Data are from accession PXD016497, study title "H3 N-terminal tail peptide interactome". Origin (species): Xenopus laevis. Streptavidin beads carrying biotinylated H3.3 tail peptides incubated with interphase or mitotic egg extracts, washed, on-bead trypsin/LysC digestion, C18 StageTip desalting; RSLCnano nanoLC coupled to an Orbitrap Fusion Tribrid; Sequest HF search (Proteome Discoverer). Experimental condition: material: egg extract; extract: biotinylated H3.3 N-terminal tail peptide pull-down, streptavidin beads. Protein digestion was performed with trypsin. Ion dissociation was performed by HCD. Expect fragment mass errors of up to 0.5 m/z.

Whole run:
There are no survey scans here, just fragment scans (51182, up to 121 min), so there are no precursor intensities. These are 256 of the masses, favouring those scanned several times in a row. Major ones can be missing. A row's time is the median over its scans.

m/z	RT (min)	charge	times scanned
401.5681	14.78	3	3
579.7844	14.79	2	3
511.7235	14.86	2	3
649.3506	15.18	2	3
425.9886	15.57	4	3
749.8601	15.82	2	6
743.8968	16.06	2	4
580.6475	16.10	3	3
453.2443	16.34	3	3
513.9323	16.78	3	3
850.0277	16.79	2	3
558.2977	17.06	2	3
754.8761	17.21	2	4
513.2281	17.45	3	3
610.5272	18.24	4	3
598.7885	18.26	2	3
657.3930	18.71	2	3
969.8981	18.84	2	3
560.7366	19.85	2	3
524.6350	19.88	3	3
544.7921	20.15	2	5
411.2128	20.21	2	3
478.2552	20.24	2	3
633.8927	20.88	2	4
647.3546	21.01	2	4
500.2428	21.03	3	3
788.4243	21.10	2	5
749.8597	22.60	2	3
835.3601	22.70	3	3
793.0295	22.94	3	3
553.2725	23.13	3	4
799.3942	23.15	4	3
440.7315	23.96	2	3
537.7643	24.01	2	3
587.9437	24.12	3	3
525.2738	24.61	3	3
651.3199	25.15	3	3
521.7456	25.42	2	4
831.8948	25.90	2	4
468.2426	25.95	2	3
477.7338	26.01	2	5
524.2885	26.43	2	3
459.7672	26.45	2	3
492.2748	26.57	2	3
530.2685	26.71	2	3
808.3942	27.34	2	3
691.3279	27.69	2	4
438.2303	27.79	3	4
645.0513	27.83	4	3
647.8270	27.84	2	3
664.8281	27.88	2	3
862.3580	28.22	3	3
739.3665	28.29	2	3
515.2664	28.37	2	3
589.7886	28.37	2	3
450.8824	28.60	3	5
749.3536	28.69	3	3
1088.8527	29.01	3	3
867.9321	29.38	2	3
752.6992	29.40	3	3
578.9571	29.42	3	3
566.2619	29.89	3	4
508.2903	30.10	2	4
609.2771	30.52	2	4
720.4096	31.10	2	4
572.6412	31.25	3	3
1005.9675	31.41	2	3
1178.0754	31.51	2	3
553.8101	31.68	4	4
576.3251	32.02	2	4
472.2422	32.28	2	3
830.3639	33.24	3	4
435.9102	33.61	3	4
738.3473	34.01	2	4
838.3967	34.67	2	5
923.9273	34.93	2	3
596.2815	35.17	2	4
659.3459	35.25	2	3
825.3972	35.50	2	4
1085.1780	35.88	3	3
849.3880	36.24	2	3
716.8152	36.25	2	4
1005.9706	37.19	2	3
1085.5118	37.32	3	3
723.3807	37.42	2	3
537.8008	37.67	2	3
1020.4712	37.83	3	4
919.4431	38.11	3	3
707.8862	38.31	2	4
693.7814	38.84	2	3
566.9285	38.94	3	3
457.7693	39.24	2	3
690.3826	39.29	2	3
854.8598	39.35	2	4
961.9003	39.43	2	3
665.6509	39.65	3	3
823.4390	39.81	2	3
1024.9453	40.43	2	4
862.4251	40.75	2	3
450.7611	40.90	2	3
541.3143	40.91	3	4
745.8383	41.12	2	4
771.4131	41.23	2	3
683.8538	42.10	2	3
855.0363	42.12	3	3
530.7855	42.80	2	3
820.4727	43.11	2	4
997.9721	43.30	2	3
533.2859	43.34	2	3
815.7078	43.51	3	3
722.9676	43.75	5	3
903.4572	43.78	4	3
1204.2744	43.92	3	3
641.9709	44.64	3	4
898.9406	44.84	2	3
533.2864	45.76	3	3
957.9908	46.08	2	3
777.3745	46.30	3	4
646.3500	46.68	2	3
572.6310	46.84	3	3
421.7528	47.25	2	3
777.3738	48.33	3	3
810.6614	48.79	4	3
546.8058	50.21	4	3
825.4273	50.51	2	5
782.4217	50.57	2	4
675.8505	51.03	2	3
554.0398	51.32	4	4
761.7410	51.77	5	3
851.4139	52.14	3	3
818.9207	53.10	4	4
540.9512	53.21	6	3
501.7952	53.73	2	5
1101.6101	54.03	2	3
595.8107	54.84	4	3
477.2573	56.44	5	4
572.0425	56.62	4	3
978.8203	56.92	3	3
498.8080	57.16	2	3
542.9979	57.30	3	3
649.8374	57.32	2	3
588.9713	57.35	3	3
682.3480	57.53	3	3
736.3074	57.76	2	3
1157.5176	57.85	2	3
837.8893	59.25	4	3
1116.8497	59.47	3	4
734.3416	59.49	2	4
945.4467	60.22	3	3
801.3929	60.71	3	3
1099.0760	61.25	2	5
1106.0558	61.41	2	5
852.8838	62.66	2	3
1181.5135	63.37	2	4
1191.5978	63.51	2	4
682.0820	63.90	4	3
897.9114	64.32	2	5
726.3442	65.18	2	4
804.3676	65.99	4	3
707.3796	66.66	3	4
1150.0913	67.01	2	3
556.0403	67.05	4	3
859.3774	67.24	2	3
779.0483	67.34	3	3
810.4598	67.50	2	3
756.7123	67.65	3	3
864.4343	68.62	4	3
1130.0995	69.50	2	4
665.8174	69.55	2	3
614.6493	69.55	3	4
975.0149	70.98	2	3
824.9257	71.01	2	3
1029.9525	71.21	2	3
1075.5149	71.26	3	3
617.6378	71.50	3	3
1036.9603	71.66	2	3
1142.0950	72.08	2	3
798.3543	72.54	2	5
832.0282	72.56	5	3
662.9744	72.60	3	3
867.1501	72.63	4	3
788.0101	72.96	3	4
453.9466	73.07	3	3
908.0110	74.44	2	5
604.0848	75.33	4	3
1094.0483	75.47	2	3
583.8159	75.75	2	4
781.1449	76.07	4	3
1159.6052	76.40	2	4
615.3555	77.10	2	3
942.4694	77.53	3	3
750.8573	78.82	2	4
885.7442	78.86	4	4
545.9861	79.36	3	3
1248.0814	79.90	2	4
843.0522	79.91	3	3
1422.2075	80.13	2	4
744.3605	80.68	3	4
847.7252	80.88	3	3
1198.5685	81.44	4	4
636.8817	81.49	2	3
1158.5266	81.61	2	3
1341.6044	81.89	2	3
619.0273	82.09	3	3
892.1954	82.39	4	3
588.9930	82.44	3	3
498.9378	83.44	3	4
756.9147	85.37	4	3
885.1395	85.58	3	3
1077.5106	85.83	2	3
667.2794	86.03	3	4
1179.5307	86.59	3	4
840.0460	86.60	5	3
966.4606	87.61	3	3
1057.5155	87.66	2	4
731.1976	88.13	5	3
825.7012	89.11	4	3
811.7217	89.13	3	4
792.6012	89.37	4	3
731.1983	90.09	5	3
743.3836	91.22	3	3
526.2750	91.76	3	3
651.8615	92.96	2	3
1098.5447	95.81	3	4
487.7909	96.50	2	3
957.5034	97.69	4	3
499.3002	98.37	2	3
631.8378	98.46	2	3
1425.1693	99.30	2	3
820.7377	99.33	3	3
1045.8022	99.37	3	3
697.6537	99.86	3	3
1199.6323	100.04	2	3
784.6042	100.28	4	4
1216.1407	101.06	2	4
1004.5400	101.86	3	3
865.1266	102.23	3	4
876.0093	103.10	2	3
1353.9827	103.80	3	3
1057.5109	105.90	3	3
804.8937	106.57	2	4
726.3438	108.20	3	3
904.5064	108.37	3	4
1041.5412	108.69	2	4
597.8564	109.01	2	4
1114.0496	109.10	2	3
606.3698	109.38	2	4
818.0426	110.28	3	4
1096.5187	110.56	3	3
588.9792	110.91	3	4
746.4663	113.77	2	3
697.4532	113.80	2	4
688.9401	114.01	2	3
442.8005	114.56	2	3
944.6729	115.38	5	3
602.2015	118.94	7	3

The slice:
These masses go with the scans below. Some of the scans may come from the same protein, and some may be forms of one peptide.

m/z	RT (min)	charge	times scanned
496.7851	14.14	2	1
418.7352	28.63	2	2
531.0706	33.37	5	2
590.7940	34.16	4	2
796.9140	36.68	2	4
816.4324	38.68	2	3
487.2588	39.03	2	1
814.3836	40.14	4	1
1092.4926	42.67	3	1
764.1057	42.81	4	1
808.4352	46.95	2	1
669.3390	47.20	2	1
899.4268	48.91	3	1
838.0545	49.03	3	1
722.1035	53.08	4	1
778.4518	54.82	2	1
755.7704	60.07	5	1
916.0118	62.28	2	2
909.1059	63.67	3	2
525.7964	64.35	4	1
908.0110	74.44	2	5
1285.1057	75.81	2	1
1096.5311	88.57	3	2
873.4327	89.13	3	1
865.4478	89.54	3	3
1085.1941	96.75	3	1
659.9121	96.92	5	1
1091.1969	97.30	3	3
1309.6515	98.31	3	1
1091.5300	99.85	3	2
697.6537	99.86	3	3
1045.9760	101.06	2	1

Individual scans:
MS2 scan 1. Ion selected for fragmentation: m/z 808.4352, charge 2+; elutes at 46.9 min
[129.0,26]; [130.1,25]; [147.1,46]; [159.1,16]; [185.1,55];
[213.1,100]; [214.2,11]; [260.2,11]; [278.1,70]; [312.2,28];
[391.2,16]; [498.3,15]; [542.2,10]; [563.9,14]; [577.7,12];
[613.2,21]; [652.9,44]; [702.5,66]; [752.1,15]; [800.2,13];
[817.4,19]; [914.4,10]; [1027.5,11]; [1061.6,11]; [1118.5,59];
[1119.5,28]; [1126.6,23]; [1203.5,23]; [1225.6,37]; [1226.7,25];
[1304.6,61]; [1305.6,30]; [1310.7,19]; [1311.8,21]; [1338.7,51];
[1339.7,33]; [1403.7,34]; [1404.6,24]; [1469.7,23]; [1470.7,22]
Matches:
1. LVVWGEDRQAALMK: 99%
Source protein: Methylcrotonoyl-CoA carboxylase subunit alpha, mitochondrial (mccc1.S, Q6GMB7)
Matched peaks:
129.0 y1-H2O
147.1 y1
159.1 imm(W)
185.1 a2
213.1 b2
260.2 y2-H2O
278.1 y2
312.2 b3
391.2 y3
498.3 b4
542.2 b9++
613.2 b11++
652.9 y11++
702.5 y12++
752.1 y13++
817.4 y7
914.4 y8-H2O
1061.6 y9
1118.5 y10
1119.5 y10 13C
1126.6 a10
1225.6 b11
1226.7 b11 13C
1304.6 y11
1305.6 y11 13C
1310.7 a12
1338.7 b12
1339.7 b12 13C
1403.7 y12
1404.6 y12 13C
1469.7 b13
1470.7 b13 13C

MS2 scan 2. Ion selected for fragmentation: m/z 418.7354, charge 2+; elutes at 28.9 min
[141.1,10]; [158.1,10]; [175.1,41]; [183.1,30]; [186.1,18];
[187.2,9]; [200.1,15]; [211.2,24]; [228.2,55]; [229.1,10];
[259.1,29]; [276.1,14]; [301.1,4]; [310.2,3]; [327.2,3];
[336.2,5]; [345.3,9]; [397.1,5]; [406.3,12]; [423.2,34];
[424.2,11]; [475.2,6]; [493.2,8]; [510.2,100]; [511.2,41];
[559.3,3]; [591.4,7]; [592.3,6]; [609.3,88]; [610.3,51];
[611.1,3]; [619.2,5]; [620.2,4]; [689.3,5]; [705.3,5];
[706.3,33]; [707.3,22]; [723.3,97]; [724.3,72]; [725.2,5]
Matches:
1. INVSFTR: 99%
Source protein: Methylcrotonoyl-CoA carboxylase subunit alpha, mitochondrial (mccc1.S, Q6GMB7)
Matched peaks:
158.1 y1-NH3
175.1 y1
200.1 a2
211.2 b2-NH3
228.2 b2
259.1 y2-NH3
276.1 y2
310.2 b3-NH3
327.2 b3
406.3 y3-NH3
423.2 y3
424.2 y3 13C
493.2 y4-NH3
510.2 y4
511.2 y4 13C
591.4 y5-H2O
609.3 y5
705.3 y6-H2O
723.3 y6

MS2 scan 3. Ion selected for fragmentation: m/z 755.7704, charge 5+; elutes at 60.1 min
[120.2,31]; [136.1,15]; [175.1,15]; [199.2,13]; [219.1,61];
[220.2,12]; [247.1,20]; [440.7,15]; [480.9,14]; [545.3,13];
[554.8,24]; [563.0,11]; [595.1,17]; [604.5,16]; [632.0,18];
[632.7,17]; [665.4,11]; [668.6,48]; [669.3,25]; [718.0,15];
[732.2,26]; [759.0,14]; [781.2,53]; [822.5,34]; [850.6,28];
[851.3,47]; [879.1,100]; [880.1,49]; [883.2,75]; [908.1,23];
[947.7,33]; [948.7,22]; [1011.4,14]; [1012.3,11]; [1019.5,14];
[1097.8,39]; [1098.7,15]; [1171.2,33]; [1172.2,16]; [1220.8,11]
Matches:
1. FVENPRHVEVQVFGDQHGNAVYLFERDCSVQR: 90%
Source protein: Methylcrotonoyl-CoA carboxylase subunit alpha, mitochondrial (mccc1.S, Q6GMB7)
Matched peaks:
120.2 imm(F)
136.1 imm(Y)
175.1 y1
219.1 a2
247.1 b2
440.7 b7++
554.8 b9++
604.5 b10++
632.0 y16+++
668.6 b11++
718.0 b12++
732.2 y19+++
781.2 y20+++
850.6 y14++
879.1 y15++
947.7 y16++
1011.4 y17++
1097.8 y19++
1171.2 y20++
1220.8 y21++

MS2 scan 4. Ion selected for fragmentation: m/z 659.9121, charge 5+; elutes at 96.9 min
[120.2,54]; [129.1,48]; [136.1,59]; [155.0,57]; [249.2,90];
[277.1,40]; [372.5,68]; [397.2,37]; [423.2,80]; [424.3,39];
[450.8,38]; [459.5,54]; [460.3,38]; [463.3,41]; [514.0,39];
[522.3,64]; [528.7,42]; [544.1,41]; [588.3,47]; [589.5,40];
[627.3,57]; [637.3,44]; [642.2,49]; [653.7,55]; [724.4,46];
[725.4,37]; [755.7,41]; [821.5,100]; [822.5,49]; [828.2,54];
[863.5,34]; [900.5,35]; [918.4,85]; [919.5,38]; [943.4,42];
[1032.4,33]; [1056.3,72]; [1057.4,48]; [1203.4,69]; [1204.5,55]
Matches:
1. IYAEDPDNNFMPGAGPLLHLSTPPSDVFTR, carrying an aluminium ion in place of three protons (+23.958 Da) at an undetermined site: 40%
Source protein: Methylcrotonoyl-CoA carboxylase subunit alpha, mitochondrial (mccc1.S, Q6GMB7), if the peptide is right
Matched peaks:
120.2 imm(F)
136.1 imm(Y)
249.2 a2
277.1 b2
423.2 y3
522.3 y4
637.3 y5
724.4 y6
821.5 y7
822.5 y7 13C
828.2 b7
918.4 y8
919.5 y8 13C
1056.3 b9
1057.4 b9 13C
1203.4 b10
1204.5 b10 13C

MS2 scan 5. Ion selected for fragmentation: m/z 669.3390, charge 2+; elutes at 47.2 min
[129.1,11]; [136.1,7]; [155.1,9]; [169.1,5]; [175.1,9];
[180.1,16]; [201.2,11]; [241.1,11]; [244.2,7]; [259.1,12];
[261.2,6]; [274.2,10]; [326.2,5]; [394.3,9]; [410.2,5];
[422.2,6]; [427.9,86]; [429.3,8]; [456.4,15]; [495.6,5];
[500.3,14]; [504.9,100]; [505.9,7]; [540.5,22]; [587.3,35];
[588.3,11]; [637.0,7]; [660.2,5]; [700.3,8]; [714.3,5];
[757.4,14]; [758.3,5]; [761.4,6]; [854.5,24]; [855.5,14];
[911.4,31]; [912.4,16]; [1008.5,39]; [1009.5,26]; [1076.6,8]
Matches:
1. EEAPGPGISPEVR: 99%
Source protein: Methylcrotonoyl-CoA carboxylase subunit alpha, mitochondrial (mccc1.S, Q6GMB7)
Matched peaks:
175.1 y1
241.1 b2-H2O
259.1 b2
274.2 y2
410.2 b4-NH3
427.9 y8++
456.4 y9++
500.3 y4
504.9 y10++
540.5 y11++
587.3 y5
588.3 y5 13C
700.3 y6
757.4 y7
758.3 y7 13C
854.5 y8
855.5 y8 13C
911.4 y9
912.4 y9 13C
1008.5 y10
1009.5 y10 13C

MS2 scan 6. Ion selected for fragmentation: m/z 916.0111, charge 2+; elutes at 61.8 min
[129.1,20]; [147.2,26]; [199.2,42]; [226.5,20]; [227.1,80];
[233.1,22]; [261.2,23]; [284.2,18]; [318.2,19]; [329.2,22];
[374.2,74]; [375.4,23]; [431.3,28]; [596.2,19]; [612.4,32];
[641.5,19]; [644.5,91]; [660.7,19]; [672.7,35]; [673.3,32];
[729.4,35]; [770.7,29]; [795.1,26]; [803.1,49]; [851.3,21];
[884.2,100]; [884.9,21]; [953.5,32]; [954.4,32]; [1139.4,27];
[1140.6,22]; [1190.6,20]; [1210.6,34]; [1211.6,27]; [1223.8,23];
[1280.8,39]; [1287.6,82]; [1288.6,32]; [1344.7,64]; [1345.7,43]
Matches:
1. IIFIGPPSSAIRDM[Oxidation]GIK: 90%
Source protein: Methylcrotonoyl-CoA carboxylase subunit alpha, mitochondrial (mccc1.S, Q6GMB7)
Matched peaks:
129.1 y1-H2O
147.2 y1
199.2 a2
227.1 b2
374.2 b3
375.4 b3 13C
596.2 y11++
641.5 b6
644.5 y12++
672.7 y13++
729.4 y14++
803.1 y15++
1190.6 y11
1287.6 y12
1288.6 y12 13C
1344.7 y13
1345.7 y13 13C

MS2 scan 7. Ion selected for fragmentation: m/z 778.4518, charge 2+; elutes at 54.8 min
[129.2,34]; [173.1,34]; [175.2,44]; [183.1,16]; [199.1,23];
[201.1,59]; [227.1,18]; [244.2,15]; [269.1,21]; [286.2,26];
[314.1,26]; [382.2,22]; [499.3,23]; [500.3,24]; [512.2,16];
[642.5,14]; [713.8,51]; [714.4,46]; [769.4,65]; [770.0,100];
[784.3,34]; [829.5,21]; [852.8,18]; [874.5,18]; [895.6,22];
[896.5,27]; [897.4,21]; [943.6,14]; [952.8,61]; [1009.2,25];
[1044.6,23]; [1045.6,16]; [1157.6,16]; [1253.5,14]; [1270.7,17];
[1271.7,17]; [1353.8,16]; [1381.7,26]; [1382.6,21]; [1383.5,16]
Matches:
1. ERIIFIGPPSSAIR: 99%
Source protein: Methylcrotonoyl-CoA carboxylase subunit alpha, mitochondrial (mccc1.S, Q6GMB7)
Matched peaks:
175.2 y1
269.1 b2-NH3
286.2 b2
382.2 b3-NH3
512.2 b4
642.5 b5-NH3
713.8 y13++
769.4 precursor-H2O++
784.3 y8
829.5 b7
1044.6 y10
1045.6 y10 13C
1157.6 y11
1270.7 y12
1271.7 y12 13C
1353.8 a13
1381.7 b13
1382.6 b13 13C

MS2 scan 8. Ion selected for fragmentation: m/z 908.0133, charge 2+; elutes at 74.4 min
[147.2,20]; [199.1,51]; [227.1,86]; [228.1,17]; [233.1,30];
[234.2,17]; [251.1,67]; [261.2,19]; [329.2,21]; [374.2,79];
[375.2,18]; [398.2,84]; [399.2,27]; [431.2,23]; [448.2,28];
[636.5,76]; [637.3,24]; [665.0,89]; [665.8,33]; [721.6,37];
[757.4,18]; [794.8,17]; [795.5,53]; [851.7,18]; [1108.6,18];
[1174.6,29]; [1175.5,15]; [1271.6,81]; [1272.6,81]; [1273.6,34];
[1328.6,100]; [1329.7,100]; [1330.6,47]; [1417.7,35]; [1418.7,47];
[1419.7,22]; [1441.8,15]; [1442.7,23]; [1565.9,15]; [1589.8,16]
Against scan 6, the neutral mass is about 16.00 Da lighter. Recurring here: that scan's b2, b3 and y1. Shifted by that mass, divided by the ion's charge: scan 6's y11 to 1174.6, y12 to 1271.6, y12++ to 636.5, y13 to 1328.6, y13++ to 665.0.
Matches:
1. IIFIGPPSSAIRDMGIK: 99%
Source protein: Methylcrotonoyl-CoA carboxylase subunit alpha, mitochondrial (mccc1.S, Q6GMB7)
Matched peaks:
147.2 y1
199.1 a2
227.1 b2
374.2 b3
375.2 b3 13C
431.2 y4-NH3
448.2 y4
636.5 y12++
665.0 y13++
721.6 y14++
794.8 y15++
851.7 y16++
1174.6 y11
1175.5 y11 13C
1271.6 y12
1272.6 y12 13C
1328.6 y13
1329.7 y13 13C
1441.8 y14

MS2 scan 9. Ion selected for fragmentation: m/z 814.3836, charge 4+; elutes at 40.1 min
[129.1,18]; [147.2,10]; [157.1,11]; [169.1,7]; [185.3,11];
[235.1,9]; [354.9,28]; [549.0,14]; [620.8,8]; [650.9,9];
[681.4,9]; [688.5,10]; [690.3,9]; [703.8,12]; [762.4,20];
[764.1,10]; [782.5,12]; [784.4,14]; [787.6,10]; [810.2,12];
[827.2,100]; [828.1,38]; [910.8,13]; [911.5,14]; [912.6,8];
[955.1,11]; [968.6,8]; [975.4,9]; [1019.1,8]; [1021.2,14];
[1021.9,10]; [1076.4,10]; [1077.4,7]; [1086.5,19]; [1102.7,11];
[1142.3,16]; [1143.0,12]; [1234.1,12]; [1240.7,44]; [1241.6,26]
Matches:
1. AIM[Oxidation]SEAGVPVIEGYHGDDQSDQ[Deamidated]HLKEQAGR: 30%
2. AIM[Oxidation]SEAGVPVIEGYHGDDQ[Deamidated]SDQHLKEQAGR: 25%
3. AIM[Oxidation]SEAGVPVIEGYHGDDQSDQHLKEQAGR at M+1: 15%
4. AIM[Oxidation]SEAGVPVIEGYHGDDQSDQHLKEQ[Deamidated]AGR: 5%
Source protein: Methylcrotonoyl-CoA carboxylase subunit alpha, mitochondrial (mccc1.S, Q6GMB7), if the peptide is right
Matched peaks (best match):
157.1 a2 or y1-H2O
185.3 b2
681.4 y18+++
688.5 y6
784.4 y7-NH3
810.2 precursor-H2O++++
827.2 y22+++
911.5 y16++
975.4 y27+++
1142.3 y20++
1240.7 y22++

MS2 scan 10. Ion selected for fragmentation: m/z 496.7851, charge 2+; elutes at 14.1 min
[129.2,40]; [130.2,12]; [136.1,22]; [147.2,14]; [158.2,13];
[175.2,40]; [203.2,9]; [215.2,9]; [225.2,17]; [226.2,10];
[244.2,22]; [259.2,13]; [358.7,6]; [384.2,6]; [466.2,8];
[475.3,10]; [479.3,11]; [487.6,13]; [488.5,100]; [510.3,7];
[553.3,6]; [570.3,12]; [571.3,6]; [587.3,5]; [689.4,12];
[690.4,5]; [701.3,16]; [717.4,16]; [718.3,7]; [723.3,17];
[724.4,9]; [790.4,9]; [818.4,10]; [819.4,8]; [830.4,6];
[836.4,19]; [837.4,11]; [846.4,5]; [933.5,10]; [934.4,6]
Relative to scan 2, the neutral mass is about 156.10 Da heavier. Recurring here: scan 2's y1, y4 and y6. Moved by the same mass: that scan's b2 to 384.2 (b3 here).
Matches:
1. RINVSFTR: 99%
Source protein: Methylcrotonoyl-CoA carboxylase subunit alpha, mitochondrial (mccc1.S, Q6GMB7)
Matched peaks:
129.2 a1
158.2 y1-NH3
175.2 y1
259.2 y2-NH3
384.2 b3
466.2 b4-NH3
487.6 precursor-H2O++
510.3 y4
553.3 b5-NH3
570.3 b5
571.3 b5 13C
689.4 a6
717.4 b6
718.3 b6 13C
723.3 y6
724.4 y6 13C
790.4 a7
818.4 b7
836.4 y7
837.4 y7 13C

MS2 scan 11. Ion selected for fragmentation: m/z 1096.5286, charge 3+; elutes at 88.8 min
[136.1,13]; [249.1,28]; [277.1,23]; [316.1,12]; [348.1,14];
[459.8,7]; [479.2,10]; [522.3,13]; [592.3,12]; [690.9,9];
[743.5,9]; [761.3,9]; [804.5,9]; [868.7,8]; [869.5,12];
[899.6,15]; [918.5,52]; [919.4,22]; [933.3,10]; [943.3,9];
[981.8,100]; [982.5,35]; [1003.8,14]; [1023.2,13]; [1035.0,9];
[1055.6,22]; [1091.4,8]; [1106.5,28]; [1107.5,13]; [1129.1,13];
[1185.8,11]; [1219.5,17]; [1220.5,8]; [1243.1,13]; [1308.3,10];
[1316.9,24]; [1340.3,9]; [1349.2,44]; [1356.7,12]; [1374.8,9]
Matches:
1. IYAEDPDNNFM[Oxidation]PGAGPLLHLSTPPSDVFTR: 90%
Source protein: Methylcrotonoyl-CoA carboxylase subunit alpha, mitochondrial (mccc1.S, Q6GMB7)
Matched peaks:
136.1 imm(Y)
249.1 a2
277.1 b2
348.1 b3
522.3 y4
592.3 b5
899.6 y25+++
918.5 y8
919.4 y8 13C
933.3 y18++
981.8 y19++
1035.0 b19++
1091.4 b20++
1106.5 y10
1107.5 y10 13C
1185.8 y22++ or b22++
1219.5 y11
1220.5 y11 13C
1243.1 y23++
1356.7 y12
1374.8 b26-H2O++

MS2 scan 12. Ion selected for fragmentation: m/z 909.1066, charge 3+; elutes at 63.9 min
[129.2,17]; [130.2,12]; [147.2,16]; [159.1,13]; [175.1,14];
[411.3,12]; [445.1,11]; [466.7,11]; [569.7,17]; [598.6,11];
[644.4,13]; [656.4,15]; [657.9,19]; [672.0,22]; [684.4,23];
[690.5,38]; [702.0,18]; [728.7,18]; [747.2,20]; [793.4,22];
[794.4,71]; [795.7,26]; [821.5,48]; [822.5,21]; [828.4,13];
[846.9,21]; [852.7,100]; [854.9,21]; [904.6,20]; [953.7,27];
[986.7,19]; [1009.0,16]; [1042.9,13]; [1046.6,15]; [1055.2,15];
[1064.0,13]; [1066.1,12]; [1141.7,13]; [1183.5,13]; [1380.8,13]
Matches:
1. RSGAQAIHPGYGFLSENTEFAELCK: 90%
Source protein: Methylcrotonoyl-CoA carboxylase subunit alpha, mitochondrial (mccc1.S, Q6GMB7)
Matched peaks:
129.2 a1 or y1-H2O
147.2 y1
411.3 b8++
569.7 b11++
598.6 b12++
656.4 a7
672.0 b13++
684.4 b7
728.7 b14++
793.4 a8
794.4 y14++
821.5 b8
822.5 b8 13C
904.6 y16++
1183.5 y10

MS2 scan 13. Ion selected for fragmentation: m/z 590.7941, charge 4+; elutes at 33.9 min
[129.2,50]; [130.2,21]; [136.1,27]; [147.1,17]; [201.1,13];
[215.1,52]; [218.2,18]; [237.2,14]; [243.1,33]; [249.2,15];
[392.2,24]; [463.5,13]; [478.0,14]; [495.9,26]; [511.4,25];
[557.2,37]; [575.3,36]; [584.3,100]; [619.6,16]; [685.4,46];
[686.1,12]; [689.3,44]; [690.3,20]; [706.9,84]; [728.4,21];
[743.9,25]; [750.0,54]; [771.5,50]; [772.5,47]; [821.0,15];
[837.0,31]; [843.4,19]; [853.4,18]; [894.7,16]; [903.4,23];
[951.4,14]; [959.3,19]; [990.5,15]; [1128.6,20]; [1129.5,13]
Matches:
1. IETGVRQGDEVSVHYDPM[Oxidation]IAK: 99%
Source protein: Methylcrotonoyl-CoA carboxylase subunit alpha, mitochondrial (mccc1.S, Q6GMB7)
Matched peaks:
129.2 y1-H2O
136.1 imm(Y)
147.1 y1
201.1 y2-NH3 or b4++
215.1 a2
218.2 y2
243.1 b2
495.9 y8++
557.2 y5-H2O
575.3 y5
686.1 b13++
706.9 y19+++
750.0 y20+++
853.4 y7
990.5 y8

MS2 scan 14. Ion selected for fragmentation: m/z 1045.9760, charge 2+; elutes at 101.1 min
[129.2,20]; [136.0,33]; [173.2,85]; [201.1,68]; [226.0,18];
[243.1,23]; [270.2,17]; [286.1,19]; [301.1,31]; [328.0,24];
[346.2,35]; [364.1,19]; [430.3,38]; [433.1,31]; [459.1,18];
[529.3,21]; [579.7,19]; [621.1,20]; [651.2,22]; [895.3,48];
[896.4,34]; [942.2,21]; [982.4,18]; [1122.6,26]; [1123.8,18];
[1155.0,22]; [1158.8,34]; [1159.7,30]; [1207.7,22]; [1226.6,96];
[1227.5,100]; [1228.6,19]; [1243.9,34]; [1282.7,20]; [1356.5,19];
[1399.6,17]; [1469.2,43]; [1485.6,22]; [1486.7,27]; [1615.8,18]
Matches:
1. EFSIESGDPFSPFAFSNGR: 90%
Source protein: Methylcrotonoyl-CoA carboxylase subunit alpha, mitochondrial (mccc1.S, Q6GMB7)
Matched peaks:
328.0 y3-H2O
346.2 y3
364.1 b3
433.1 y4
459.1 b4-H2O
651.2 y6
895.3 y8
896.4 y8 13C
982.4 y9
1226.6 y11
1485.6 y14

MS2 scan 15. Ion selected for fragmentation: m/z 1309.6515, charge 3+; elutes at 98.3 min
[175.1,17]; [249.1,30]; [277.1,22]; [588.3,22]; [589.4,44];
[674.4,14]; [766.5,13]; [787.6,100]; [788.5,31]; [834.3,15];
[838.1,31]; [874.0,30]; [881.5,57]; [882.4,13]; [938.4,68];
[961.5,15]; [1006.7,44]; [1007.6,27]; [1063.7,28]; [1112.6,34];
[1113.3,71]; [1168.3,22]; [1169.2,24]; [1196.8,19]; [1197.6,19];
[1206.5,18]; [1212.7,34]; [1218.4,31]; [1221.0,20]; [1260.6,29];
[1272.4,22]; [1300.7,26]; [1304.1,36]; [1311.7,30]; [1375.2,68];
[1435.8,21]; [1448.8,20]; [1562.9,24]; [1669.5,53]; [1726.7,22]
Matches:
1. IYAEDPDNNFMPGAGPLLHLSTPPSDVFTRIETGVR: 90%
Source protein: Methylcrotonoyl-CoA carboxylase subunit alpha, mitochondrial (mccc1.S, Q6GMB7)
Matched peaks:
175.1 y1
249.1 a2
277.1 b2
589.4 y10++
674.4 y6
787.6 y14++
838.1 y15++
881.5 y16++
938.4 y17++
1006.7 y18++
1112.6 y31+++
1168.3 y21++
1196.8 y22++
1260.6 y24++
1272.4 y35+++
1300.7 y25-NH3++ or y25-H2O++
1304.1 precursor-H2O+++

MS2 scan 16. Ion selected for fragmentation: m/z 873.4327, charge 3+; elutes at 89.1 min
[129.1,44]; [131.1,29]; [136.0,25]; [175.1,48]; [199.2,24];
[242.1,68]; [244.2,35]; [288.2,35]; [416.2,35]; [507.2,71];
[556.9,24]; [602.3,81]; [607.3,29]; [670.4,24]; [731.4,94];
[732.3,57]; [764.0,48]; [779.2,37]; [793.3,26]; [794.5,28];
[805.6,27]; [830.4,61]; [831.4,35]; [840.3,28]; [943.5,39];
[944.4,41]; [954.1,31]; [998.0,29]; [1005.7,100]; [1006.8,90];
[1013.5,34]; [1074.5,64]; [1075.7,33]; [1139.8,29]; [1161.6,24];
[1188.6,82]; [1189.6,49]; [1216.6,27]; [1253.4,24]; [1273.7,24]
Matches:
1. LQVEHPVTEMITGTDLVEWQLR + an aluminium ion in place of three protons (+23.958 Da) (site open): 90%
Source protein: Methylcrotonoyl-CoA carboxylase subunit alpha, mitochondrial (mccc1.S, Q6GMB7)
Matched peaks:
175.1 y1
242.1 b2
288.2 y2
416.2 y3
602.3 y4
607.3 b5
731.4 y5
732.3 y5 13C
793.3 y20+++
830.4 y6
831.4 y6 13C
943.5 y7
944.4 b17++
1139.8 y19++
1188.6 b10
1189.6 b10 13C
1216.6 y10
1253.4 y21++

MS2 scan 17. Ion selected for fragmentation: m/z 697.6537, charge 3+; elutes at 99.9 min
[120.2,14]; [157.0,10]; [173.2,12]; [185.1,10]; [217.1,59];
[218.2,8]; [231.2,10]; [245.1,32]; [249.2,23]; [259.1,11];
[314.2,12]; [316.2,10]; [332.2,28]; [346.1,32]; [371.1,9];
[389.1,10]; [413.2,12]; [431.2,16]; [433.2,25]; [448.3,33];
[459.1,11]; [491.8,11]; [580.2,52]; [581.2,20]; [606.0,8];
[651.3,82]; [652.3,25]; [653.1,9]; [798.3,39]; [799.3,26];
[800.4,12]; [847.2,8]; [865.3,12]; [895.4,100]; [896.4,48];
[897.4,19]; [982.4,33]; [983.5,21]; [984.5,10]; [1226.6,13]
The same neutral mass as scan 14, in a different charge state. Recurring here: scan 14's y3, y4, y6, y8, y9 and y11.
Matches:
1. EFSIESGDPFSPFAFSNGR: 99%
Source protein: Methylcrotonoyl-CoA carboxylase subunit alpha, mitochondrial (mccc1.S, Q6GMB7)
Matched peaks:
120.2 imm(F)
157.0 y1-H2O
217.1 y4++
249.2 a2
259.1 b2-H2O
346.1 y3
433.2 y4
448.3 y8++
459.1 b4-H2O
491.8 y9++
580.2 y5
581.2 y5 13C
651.3 y6
652.3 y6 13C
798.3 y7
799.3 y7 13C
847.2 b8-H2O
865.3 b8
895.4 y8
896.4 y8 13C
982.4 y9
983.5 y9 13C
1226.6 y11

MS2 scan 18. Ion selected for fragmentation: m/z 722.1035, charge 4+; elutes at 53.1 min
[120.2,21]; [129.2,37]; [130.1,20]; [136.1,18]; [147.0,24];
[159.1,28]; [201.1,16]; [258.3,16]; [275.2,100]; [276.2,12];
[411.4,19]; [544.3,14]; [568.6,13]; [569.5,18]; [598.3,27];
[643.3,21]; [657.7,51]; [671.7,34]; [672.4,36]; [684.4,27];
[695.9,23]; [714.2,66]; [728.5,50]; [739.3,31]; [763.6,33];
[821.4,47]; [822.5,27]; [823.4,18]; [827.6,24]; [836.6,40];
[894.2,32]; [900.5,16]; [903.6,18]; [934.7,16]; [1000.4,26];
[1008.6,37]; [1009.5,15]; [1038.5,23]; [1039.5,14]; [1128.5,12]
Matches:
1. RSGAQAIHPGYGFLSENTEFAELC[Dioxidation]KK: 35%
Source protein: Methylcrotonoyl-CoA carboxylase subunit alpha, mitochondrial (mccc1.S, Q6GMB7), if the peptide is right
Matched peaks:
120.2 imm(F)
129.2 a1 or y1-H2O
136.1 imm(Y)
147.0 y1
258.3 y2-NH3
275.2 y2
411.4 b8++
598.3 b12++
671.7 b13++
684.4 b7
728.5 b14++
821.4 b8
822.5 b8 13C
827.6 b16-H2O++
836.6 b16++
900.5 b9-H2O
1008.6 b19++

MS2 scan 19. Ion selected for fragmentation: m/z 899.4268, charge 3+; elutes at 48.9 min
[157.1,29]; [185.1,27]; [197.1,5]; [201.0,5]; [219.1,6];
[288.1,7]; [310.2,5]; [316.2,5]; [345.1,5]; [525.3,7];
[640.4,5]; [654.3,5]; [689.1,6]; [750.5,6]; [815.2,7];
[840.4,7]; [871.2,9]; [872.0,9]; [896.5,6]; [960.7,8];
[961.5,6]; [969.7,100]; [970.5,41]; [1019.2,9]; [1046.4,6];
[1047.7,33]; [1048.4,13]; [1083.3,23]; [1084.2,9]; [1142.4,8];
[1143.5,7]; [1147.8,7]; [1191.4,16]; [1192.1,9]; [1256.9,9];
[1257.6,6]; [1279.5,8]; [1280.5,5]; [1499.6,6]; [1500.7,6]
Matches:
1. AIMSEAGVPVIEGYHGDDQSDQHLK: 99%
Source protein: Methylcrotonoyl-CoA carboxylase subunit alpha, mitochondrial (mccc1.S, Q6GMB7)
Matched peaks:
157.1 a2
185.1 b2
288.1 a3
316.2 b3
525.3 y4
750.5 y13++
815.2 y14++
871.2 y15++
969.7 y17++
1019.2 y18++
1047.7 y19++
1083.3 y20++
1142.4 y10
1143.5 y10 13C
1147.8 y21++
1191.4 y22++
1256.9 y23++
1279.5 y11
1280.5 y11 13C
1499.6 y13
1500.7 y13 13C

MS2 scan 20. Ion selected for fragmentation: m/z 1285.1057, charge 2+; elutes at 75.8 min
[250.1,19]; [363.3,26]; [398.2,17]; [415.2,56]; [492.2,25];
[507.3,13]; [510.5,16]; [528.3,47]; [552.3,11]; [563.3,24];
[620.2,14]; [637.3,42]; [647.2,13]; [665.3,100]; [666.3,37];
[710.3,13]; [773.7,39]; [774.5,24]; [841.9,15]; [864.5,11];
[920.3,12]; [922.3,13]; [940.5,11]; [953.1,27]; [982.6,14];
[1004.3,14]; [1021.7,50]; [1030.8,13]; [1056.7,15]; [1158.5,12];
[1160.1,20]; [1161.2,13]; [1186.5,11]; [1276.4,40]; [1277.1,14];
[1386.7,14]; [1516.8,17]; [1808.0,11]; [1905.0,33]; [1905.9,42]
Matches:
1. SGAQAIHPGYGFLSENTEFAELCK: 99%
Source protein: Methylcrotonoyl-CoA carboxylase subunit alpha, mitochondrial (mccc1.S, Q6GMB7)
Matched peaks:
250.1 y2
363.3 y3
398.2 b5-NH3
415.2 b5
492.2 y4
528.3 b6
563.3 y5
637.3 a7
647.2 b7-H2O
665.3 b7
666.3 b7 13C
710.3 y6
940.5 y8
953.1 y17++
982.6 b10
1021.7 y18++
1158.5 a12
1186.5 b12
1276.4 precursor-H2O++
1277.1 precursor-NH3++
1386.7 b14
1808.0 y16
1905.0 y17
1905.9 y17 13C

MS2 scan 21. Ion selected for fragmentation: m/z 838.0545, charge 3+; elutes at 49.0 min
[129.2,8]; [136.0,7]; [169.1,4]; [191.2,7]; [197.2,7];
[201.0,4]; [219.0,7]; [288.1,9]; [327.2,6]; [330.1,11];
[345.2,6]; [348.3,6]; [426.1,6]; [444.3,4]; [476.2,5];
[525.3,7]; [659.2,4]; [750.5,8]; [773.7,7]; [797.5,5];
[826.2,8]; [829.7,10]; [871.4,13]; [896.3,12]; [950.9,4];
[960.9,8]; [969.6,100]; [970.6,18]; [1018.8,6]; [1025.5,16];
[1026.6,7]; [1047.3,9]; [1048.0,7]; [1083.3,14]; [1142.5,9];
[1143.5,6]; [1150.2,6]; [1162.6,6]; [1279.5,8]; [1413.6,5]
Against scan 19, this peptide measures about 184.12 Da lighter. Shared peaks include scan 19's y10, y11, y13++, y15++, y17++, y18++, y19++ and y20++.
Matches:
1. MSEAGVPVIEGYHGDDQSDQHLK: 99%
Source protein: Methylcrotonoyl-CoA carboxylase subunit alpha, mitochondrial (mccc1.S, Q6GMB7)
Matched peaks:
129.2 y1-H2O
136.0 imm(Y)
191.2 a2
201.0 b2-H2O
219.0 b2
288.1 b6++
330.1 b3-H2O
476.2 b5
525.3 y4
750.5 y13++
829.7 b16++
871.4 y15++
969.6 y17++
1018.8 y18++
1047.3 y19++
1083.3 y20++
1142.5 y10
1143.5 y10 13C
1279.5 y11

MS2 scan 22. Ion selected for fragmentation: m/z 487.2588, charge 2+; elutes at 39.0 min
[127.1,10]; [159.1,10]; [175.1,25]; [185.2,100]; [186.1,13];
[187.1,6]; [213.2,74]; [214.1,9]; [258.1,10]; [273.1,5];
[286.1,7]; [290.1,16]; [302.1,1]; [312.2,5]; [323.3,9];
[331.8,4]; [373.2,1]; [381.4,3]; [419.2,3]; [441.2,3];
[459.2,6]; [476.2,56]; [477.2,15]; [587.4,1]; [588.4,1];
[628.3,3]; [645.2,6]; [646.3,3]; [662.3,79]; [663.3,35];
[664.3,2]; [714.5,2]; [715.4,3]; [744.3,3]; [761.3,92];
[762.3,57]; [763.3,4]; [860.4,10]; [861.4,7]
Against scan 1, this peptide measures about 642.35 Da lighter. Shared peaks include that scan's b2 and b3. Shifted by that mass, divided by the ion's charge: that scan's y7 to 175.1 (y1 here), y9 to 419.2 (y3 here), y10 to 476.2 (y4 here), y11 to 662.3 (y5 here), y11++ to 331.8 (y5++ here).
Matches:
1. LVVWGEDR: 99%
Source protein: Methylcrotonoyl-CoA carboxylase subunit alpha, mitochondrial (mccc1.S, Q6GMB7)
Matched peaks:
159.1 imm(W)
175.1 y1
185.2 a2
213.2 b2
273.1 y2-NH3
290.1 y2
312.2 b3
331.8 y5++
381.4 y6++
419.2 y3
459.2 y4-NH3
476.2 y4
477.2 y4 13C
645.2 y5-NH3
662.3 y5
663.3 y5 13C
744.3 y6-NH3
761.3 y6
762.3 y6 13C
860.4 y7
861.4 y7 13C

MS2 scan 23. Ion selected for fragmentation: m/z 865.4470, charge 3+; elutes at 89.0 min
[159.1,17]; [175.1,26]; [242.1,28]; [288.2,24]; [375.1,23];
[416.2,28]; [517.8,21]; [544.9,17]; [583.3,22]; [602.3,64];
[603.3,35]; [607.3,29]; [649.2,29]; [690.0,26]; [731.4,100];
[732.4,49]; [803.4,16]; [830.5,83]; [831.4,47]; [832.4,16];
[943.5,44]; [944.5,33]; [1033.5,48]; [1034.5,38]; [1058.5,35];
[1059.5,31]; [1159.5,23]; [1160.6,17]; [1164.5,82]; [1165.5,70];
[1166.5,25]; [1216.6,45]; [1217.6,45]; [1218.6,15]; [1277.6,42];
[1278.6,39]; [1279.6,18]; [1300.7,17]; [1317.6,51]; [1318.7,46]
Against scan 16, this peptide measures about 23.96 Da lighter. Recurring here: that scan's y1, y2, y3, y4, y5, y6, y7 and y10. Moved by the same mass: scan 16's b10 to 1164.5.
Matches:
1. LQVEHPVTEMITGTDLVEWQLR: 99%
Source protein: Methylcrotonoyl-CoA carboxylase subunit alpha, mitochondrial (mccc1.S, Q6GMB7)
Matched peaks:
159.1 imm(W)
175.1 y1
242.1 b2
288.2 y2
416.2 y3
517.8 b9++
602.3 y4
607.3 b5
690.0 b12++
731.4 y5
732.4 y5 13C
803.4 b7
830.5 y6
831.4 y6 13C
943.5 y7
944.5 y7 13C
1033.5 b9
1034.5 b9 13C
1058.5 y8
1159.5 y9
1160.6 y9 13C
1164.5 b10
1165.5 b10 13C
1216.6 y10
1277.6 b11
1278.6 b11 13C
1300.7 y11-NH3
1317.6 y11
1318.7 y11 13C

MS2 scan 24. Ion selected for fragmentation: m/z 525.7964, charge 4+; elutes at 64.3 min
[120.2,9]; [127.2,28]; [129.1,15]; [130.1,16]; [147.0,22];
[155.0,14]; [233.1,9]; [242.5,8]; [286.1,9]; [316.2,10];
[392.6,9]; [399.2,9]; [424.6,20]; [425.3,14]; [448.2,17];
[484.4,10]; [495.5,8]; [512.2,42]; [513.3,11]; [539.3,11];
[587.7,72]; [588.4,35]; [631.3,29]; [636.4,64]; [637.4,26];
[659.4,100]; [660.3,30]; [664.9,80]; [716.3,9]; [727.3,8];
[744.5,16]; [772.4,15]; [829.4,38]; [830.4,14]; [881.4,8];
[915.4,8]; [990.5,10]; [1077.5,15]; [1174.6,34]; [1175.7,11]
Compared with scan 8, the neutral mass is about 285.14 Da heavier. Recurring here: that scan's y1, y4, y11, y12++ and y13++. Moved by the same mass: scan 8's b3 to 659.4 (b5 here).
Matches:
1. ERIIFIGPPSSAIRDMGIK: 98%
Source protein: Methylcrotonoyl-CoA carboxylase subunit alpha, mitochondrial (mccc1.S, Q6GMB7)
Matched peaks:
129.1 y1-H2O
130.1 y1-NH3
147.0 y1
286.1 b2
399.2 b3
424.6 y12+++
448.2 y4
495.5 y9++
512.2 b4 or b9++
539.3 y10++
587.7 y11++
631.3 a5
636.4 y12++
659.4 b5
660.3 b5 13C
664.9 y13++
772.4 b6
829.4 b7
830.4 b7 13C
990.5 y9
1077.5 y10
1174.6 y11
1175.7 y11 13C

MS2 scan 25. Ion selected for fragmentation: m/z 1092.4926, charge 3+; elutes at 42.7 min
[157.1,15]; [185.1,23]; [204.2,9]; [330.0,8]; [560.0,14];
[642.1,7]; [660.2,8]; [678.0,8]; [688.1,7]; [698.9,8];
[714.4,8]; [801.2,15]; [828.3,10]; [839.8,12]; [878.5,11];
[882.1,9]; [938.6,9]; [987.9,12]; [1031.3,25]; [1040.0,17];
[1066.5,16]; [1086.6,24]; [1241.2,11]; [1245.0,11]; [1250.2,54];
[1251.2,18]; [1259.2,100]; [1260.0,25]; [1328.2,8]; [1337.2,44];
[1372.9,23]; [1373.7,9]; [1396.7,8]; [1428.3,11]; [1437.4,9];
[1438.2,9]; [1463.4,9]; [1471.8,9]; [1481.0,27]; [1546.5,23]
Matches:
1. AIMSEAGVPVIEGYHGDDQSDQHLKEQAGR + a calcium ion in place of two protons (+37.947 Da) (site open): 40%
Source protein: Methylcrotonoyl-CoA carboxylase subunit alpha, mitochondrial (mccc1.S, Q6GMB7), if the peptide is right
Matched peaks:
157.1 a2 or y1-H2O
185.1 b2
560.0 y5
642.1 b7-H2O
660.2 b7
698.9 y12++
801.2 y7
828.3 a9
839.8 y22+++
938.6 y8
1040.0 y18++
1066.5 y9
1086.6 precursor-H2O+++
1250.2 y22-H2O++
1259.2 y22++
1328.2 y24-H2O++
1337.2 y24++
1372.9 y25++
1396.7 y12
1437.4 y26++
1471.8 y27-H2O++
1481.0 y27++
1546.5 y28++

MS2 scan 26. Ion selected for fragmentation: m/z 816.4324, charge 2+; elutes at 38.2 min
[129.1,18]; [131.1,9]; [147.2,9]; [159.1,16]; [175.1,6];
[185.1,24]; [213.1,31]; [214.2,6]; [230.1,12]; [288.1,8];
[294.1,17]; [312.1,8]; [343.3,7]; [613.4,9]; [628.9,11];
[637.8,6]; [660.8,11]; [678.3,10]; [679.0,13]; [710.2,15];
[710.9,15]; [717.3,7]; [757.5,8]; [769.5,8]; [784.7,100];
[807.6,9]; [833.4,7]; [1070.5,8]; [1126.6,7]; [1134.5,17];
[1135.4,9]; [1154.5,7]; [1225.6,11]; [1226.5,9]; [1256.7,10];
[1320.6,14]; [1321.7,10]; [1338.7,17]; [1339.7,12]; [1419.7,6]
Relative to scan 1, the neutral mass is about 15.99 Da heavier. Recurring here: scan 1's b2, b3, b11, b11++, b12 and y1. Moved by the same mass, divided by the ion's charge: that scan's y2 to 294.1, y7 to 833.4, y10 to 1134.5, y11 to 1320.6, y11++ to 660.8.
Matches:
1. LVVWGEDRQAALM[Oxidation]K: 99%
Source protein: Methylcrotonoyl-CoA carboxylase subunit alpha, mitochondrial (mccc1.S, Q6GMB7)
Matched peaks:
129.1 y1-H2O
147.2 y1
159.1 imm(W)
185.1 a2
213.1 b2
294.1 y2
312.1 b3
613.4 b11++
660.8 y11++
710.2 y12++
807.6 precursor-H2O++
833.4 y7
1126.6 a10
1134.5 y10
1135.4 y10 13C
1154.5 b10
1225.6 b11
1226.5 b11 13C
1320.6 y11
1338.7 b12
1339.7 b12 13C
1419.7 y12

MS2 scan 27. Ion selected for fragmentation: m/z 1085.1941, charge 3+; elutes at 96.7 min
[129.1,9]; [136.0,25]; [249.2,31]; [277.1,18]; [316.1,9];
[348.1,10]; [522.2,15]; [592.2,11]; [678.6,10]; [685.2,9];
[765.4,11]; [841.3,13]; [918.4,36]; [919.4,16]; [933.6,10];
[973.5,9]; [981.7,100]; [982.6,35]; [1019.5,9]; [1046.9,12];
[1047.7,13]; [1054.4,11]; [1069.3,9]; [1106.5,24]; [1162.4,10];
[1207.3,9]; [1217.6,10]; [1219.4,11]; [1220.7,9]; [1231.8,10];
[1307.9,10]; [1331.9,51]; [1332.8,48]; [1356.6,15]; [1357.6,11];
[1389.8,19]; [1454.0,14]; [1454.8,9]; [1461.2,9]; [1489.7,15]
Matches:
1. IYAEDPD[Dehydrated]NNFMPGAGPLLHLSTPPSDVFTR: 35%
Source protein: Methylcrotonoyl-CoA carboxylase subunit alpha, mitochondrial (mccc1.S, Q6GMB7), if the peptide is right
Matched peaks:
136.0 imm(Y)
249.2 a2
277.1 b2
348.1 b3
522.2 y4
592.2 b5
918.4 y8
919.4 y8 13C
981.7 y19++
1019.5 y9
1046.9 y20++
1106.5 y10
1331.9 y25++
1356.6 y12
1357.6 y12 13C
1454.0 y27++

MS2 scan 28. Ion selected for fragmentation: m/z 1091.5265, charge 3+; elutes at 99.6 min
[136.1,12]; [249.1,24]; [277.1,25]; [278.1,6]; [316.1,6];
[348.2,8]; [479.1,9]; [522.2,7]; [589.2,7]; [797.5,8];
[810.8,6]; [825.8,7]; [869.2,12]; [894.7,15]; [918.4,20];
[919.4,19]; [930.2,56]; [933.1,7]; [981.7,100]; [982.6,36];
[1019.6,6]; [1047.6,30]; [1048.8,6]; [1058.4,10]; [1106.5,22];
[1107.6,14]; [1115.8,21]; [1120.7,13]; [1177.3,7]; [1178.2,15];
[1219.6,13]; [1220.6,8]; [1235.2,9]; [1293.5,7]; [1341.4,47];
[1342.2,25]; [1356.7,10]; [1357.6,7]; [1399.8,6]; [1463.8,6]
Matches:
1. IYAEDPDN[Deamidated]NFMPGAGPLLHLSTPPSDVFTR: 25%
2. IYAEDPDNN[Deamidated]FMPGAGPLLHLSTPPSDVFTR: 10%
Source protein: Methylcrotonoyl-CoA carboxylase subunit alpha, mitochondrial (mccc1.S, Q6GMB7), if the peptide is right
Matched peaks (best match):
136.1 imm(Y)
249.1 a2
277.1 b2
348.2 b3
522.2 y4
797.5 b15++
869.2 y16++
894.7 y25+++
918.4 y8
981.7 y19++
1019.6 y9
1106.5 y10
1107.6 y10 13C
1120.7 y21++
1178.2 b22++
1219.6 y11
1220.6 y11 13C
1235.2 y23++
1293.5 b11-H2O
1341.4 y25++
1356.7 y12
1357.6 y12 13C

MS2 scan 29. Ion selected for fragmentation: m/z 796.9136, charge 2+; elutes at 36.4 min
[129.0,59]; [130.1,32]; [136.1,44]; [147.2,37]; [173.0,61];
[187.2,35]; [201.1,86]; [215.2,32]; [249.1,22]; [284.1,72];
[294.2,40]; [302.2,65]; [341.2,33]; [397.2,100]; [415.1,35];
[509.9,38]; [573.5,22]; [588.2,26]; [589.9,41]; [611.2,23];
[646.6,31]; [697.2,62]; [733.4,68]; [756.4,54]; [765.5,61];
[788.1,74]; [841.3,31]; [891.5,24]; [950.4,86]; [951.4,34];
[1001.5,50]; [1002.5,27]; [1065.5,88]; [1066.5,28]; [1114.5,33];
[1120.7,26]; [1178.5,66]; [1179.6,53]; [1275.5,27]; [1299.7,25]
Matches:
1. SLTLLDGENKVEM[Oxidation]K: 99%
Source protein: Methylcrotonoyl-CoA carboxylase subunit alpha, mitochondrial (mccc1.S, Q6GMB7)
Matched peaks:
129.0 y1-H2O
147.2 y1
173.0 a2
201.1 b2
284.1 b3-H2O
294.2 y2
302.2 b3
397.2 b4-H2O
589.9 y10++
646.6 y11++
697.2 y12++
788.1 precursor-H2O++
950.4 y8
951.4 y8 13C
1065.5 y9
1066.5 y9 13C
1178.5 y10
1179.6 y10 13C
1299.7 b12

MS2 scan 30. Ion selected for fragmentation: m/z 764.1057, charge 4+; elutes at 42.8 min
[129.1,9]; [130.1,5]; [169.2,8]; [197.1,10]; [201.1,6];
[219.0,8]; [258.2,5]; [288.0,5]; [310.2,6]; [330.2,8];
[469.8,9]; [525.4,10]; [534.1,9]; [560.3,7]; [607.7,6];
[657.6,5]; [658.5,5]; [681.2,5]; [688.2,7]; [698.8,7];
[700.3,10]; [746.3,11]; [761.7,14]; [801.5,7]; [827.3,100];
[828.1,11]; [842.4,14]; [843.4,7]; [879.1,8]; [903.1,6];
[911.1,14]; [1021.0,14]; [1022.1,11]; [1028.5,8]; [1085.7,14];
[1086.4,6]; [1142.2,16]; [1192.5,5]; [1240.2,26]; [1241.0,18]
Relative to scan 21, this peptide measures about 541.25 Da heavier. Recurring here: scan 21's b2. Shifted by that mass, divided by the ion's charge: that scan's y13++ to 1021.0 (y18++ here), y15++ to 1142.2 (y20++ here), y17++ to 1240.2 (y22++ here).
Matches:
1. MSEAGVPVIEGYHGDDQSDQHLKEQAGR: 99%
Source protein: Methylcrotonoyl-CoA carboxylase subunit alpha, mitochondrial (mccc1.S, Q6GMB7)
Matched peaks:
201.1 b2-H2O
219.0 b2
330.2 b3-H2O
469.8 y8++
534.1 y9++
560.3 y5
607.7 y16+++
681.2 y18+++
761.7 y20+++
801.5 y7
827.3 y22+++
842.4 y15++
879.1 y24+++
911.1 y16++
1021.0 y18++
1085.7 y19++
1142.2 y20++
1240.2 y22++

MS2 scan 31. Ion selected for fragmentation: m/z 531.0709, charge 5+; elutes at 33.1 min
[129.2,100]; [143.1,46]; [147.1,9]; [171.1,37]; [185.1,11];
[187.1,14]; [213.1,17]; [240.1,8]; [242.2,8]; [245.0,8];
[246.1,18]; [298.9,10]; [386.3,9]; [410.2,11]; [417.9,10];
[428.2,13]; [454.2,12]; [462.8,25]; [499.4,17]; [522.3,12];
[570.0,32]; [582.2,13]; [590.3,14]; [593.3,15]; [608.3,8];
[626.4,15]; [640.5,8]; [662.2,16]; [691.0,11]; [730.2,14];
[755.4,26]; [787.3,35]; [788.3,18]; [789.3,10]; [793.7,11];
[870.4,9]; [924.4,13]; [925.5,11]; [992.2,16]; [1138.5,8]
Matches:
1. VAAGEKIPM[Oxidation]TQEEITLHGHAFEAR: 99%
Source protein: Methylcrotonoyl-CoA carboxylase subunit alpha, mitochondrial (mccc1.S, Q6GMB7)
Matched peaks:
143.1 a2
171.1 b2
242.2 b3
246.1 y2
410.2 b5-H2O
428.2 b5
462.8 y8++
522.3 y4
570.0 y10++
593.3 y5
626.4 y11++
691.0 y12++
730.2 y6
755.4 y13++
787.3 y7
788.3 y7 13C
870.4 y15++
924.4 y8
992.2 y17++
1138.5 y10

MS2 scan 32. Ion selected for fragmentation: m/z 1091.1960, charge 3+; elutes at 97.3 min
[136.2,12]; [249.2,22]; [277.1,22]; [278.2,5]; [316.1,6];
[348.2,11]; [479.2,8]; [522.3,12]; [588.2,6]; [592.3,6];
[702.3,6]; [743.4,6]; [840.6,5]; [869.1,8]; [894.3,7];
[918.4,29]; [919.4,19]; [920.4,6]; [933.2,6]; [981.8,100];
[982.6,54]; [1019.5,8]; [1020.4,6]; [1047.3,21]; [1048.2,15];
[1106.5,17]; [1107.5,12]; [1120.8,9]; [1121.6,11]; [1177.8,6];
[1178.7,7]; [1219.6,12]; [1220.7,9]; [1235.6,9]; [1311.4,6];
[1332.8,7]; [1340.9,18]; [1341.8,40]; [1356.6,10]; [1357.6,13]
Compared with scan 11, this peptide measures about 16.00 Da lighter. Shared peaks include scan 11's b5, y4, y8, y10, y11, y12, y18++ and y19++. Moved by the same mass, divided by the ion's charge: scan 11's y25+++ to 894.3.
Matches:
1. IYAEDPDNNFMPGAGPLLHLSTPPSDVFTR: 99%
Source protein: Methylcrotonoyl-CoA carboxylase subunit alpha, mitochondrial (mccc1.S, Q6GMB7)
Matched peaks:
136.2 imm(Y)
249.2 a2
277.1 b2
348.2 b3
522.3 y4
592.3 b5
840.6 y15++
869.1 y16++
894.3 y25+++
918.4 y8
919.4 y8 13C
933.2 y18++
981.8 y19++
1019.5 y9
1020.4 y9 13C
1047.3 y20++
1106.5 y10
1107.5 y10 13C
1120.8 y21++
1219.6 y11
1220.7 y11 13C
1340.9 y25++
1356.6 y12

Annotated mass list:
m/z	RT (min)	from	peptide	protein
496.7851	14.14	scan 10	RINVSFTR	mccc1.S
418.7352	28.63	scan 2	INVSFTR	mccc1.S
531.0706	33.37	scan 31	VAAGEKIPM[Oxidation]TQEEITLHGHAFEAR	mccc1.S
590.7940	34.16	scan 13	IETGVRQGDEVSVHYDPM[Oxidation]IAK	mccc1.S
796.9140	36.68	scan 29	SLTLLDGENKVEM[Oxidation]K	mccc1.S
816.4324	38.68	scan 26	LVVWGEDRQAALM[Oxidation]K	mccc1.S
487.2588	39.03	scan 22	LVVWGEDR	mccc1.S
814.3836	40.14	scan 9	AIM[Oxidation]SEAGVPVIEGYHGDDQSDQ[Deamidated]HLKEQAGR (only a guess)	mccc1.S, if the peptide is right
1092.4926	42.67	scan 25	AIMSEAGVPVIEGYHGDDQSDQHLKEQAGR and a calcium ion in place of two protons (+37.947 Da), position not fixed by the fragments (only a guess)	mccc1.S, if the peptide is right
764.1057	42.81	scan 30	MSEAGVPVIEGYHGDDQSDQHLKEQAGR	mccc1.S
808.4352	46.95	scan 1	LVVWGEDRQAALMK	mccc1.S
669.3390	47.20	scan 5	EEAPGPGISPEVR	mccc1.S
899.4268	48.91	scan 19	AIMSEAGVPVIEGYHGDDQSDQHLK	mccc1.S
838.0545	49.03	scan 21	MSEAGVPVIEGYHGDDQSDQHLK	mccc1.S
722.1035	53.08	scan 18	RSGAQAIHPGYGFLSENTEFAELC[Dioxidation]KK (only a guess)	mccc1.S, if the peptide is right
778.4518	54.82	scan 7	ERIIFIGPPSSAIR	mccc1.S
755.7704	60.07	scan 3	FVENPRHVEVQVFGDQHGNAVYLFERDCSVQR	mccc1.S
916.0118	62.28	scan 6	IIFIGPPSSAIRDM[Oxidation]GIK	mccc1.S
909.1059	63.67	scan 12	RSGAQAIHPGYGFLSENTEFAELCK	mccc1.S
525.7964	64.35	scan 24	ERIIFIGPPSSAIRDMGIK	mccc1.S
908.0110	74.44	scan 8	IIFIGPPSSAIRDMGIK	mccc1.S
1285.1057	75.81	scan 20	SGAQAIHPGYGFLSENTEFAELCK	mccc1.S
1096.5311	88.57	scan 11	IYAEDPDNNFM[Oxidation]PGAGPLLHLSTPPSDVFTR	mccc1.S
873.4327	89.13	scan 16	LQVEHPVTEMITGTDLVEWQLR and an aluminium ion in place of three protons (+23.958 Da), position not fixed by the fragments	mccc1.S
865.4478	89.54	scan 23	LQVEHPVTEMITGTDLVEWQLR	mccc1.S
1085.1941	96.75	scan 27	IYAEDPD[Dehydrated]NNFMPGAGPLLHLSTPPSDVFTR (only a guess)	mccc1.S, if the peptide is right
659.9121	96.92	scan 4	IYAEDPDNNFMPGAGPLLHLSTPPSDVFTR plus an aluminium ion in place of three protons (+23.958 Da), site not determined (only a guess)	mccc1.S, if the peptide is right
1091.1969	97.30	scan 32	IYAEDPDNNFMPGAGPLLHLSTPPSDVFTR	mccc1.S
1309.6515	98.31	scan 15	IYAEDPDNNFMPGAGPLLHLSTPPSDVFTRIETGVR	mccc1.S
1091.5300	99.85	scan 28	IYAEDPDN[Deamidated]NFMPGAGPLLHLSTPPSDVFTR (only a guess)	mccc1.S, if the peptide is right
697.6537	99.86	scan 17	EFSIESGDPFSPFAFSNGR	mccc1.S
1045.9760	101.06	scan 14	EFSIESGDPFSPFAFSNGR	mccc1.S

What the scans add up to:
- Scans 1, 2, 3, 5, 6, 7, 8, 10, 11, 12, 13, 14, 15, 16, 17, 19, 20, 21, 22, 23, 24, 26, 29, 30, 31 and 32: 21 peptides of Methylcrotonoyl-CoA carboxylase subunit alpha, mitochondrial (mccc1.S, Q6GMB7). These scans cover residues 113-137, 139-157, 162-191, 243-274, 281-293, 334-444 and 519-559 of its 716 residues. Scans 4, 9, 18, 25, 27 and 28 may belong here too.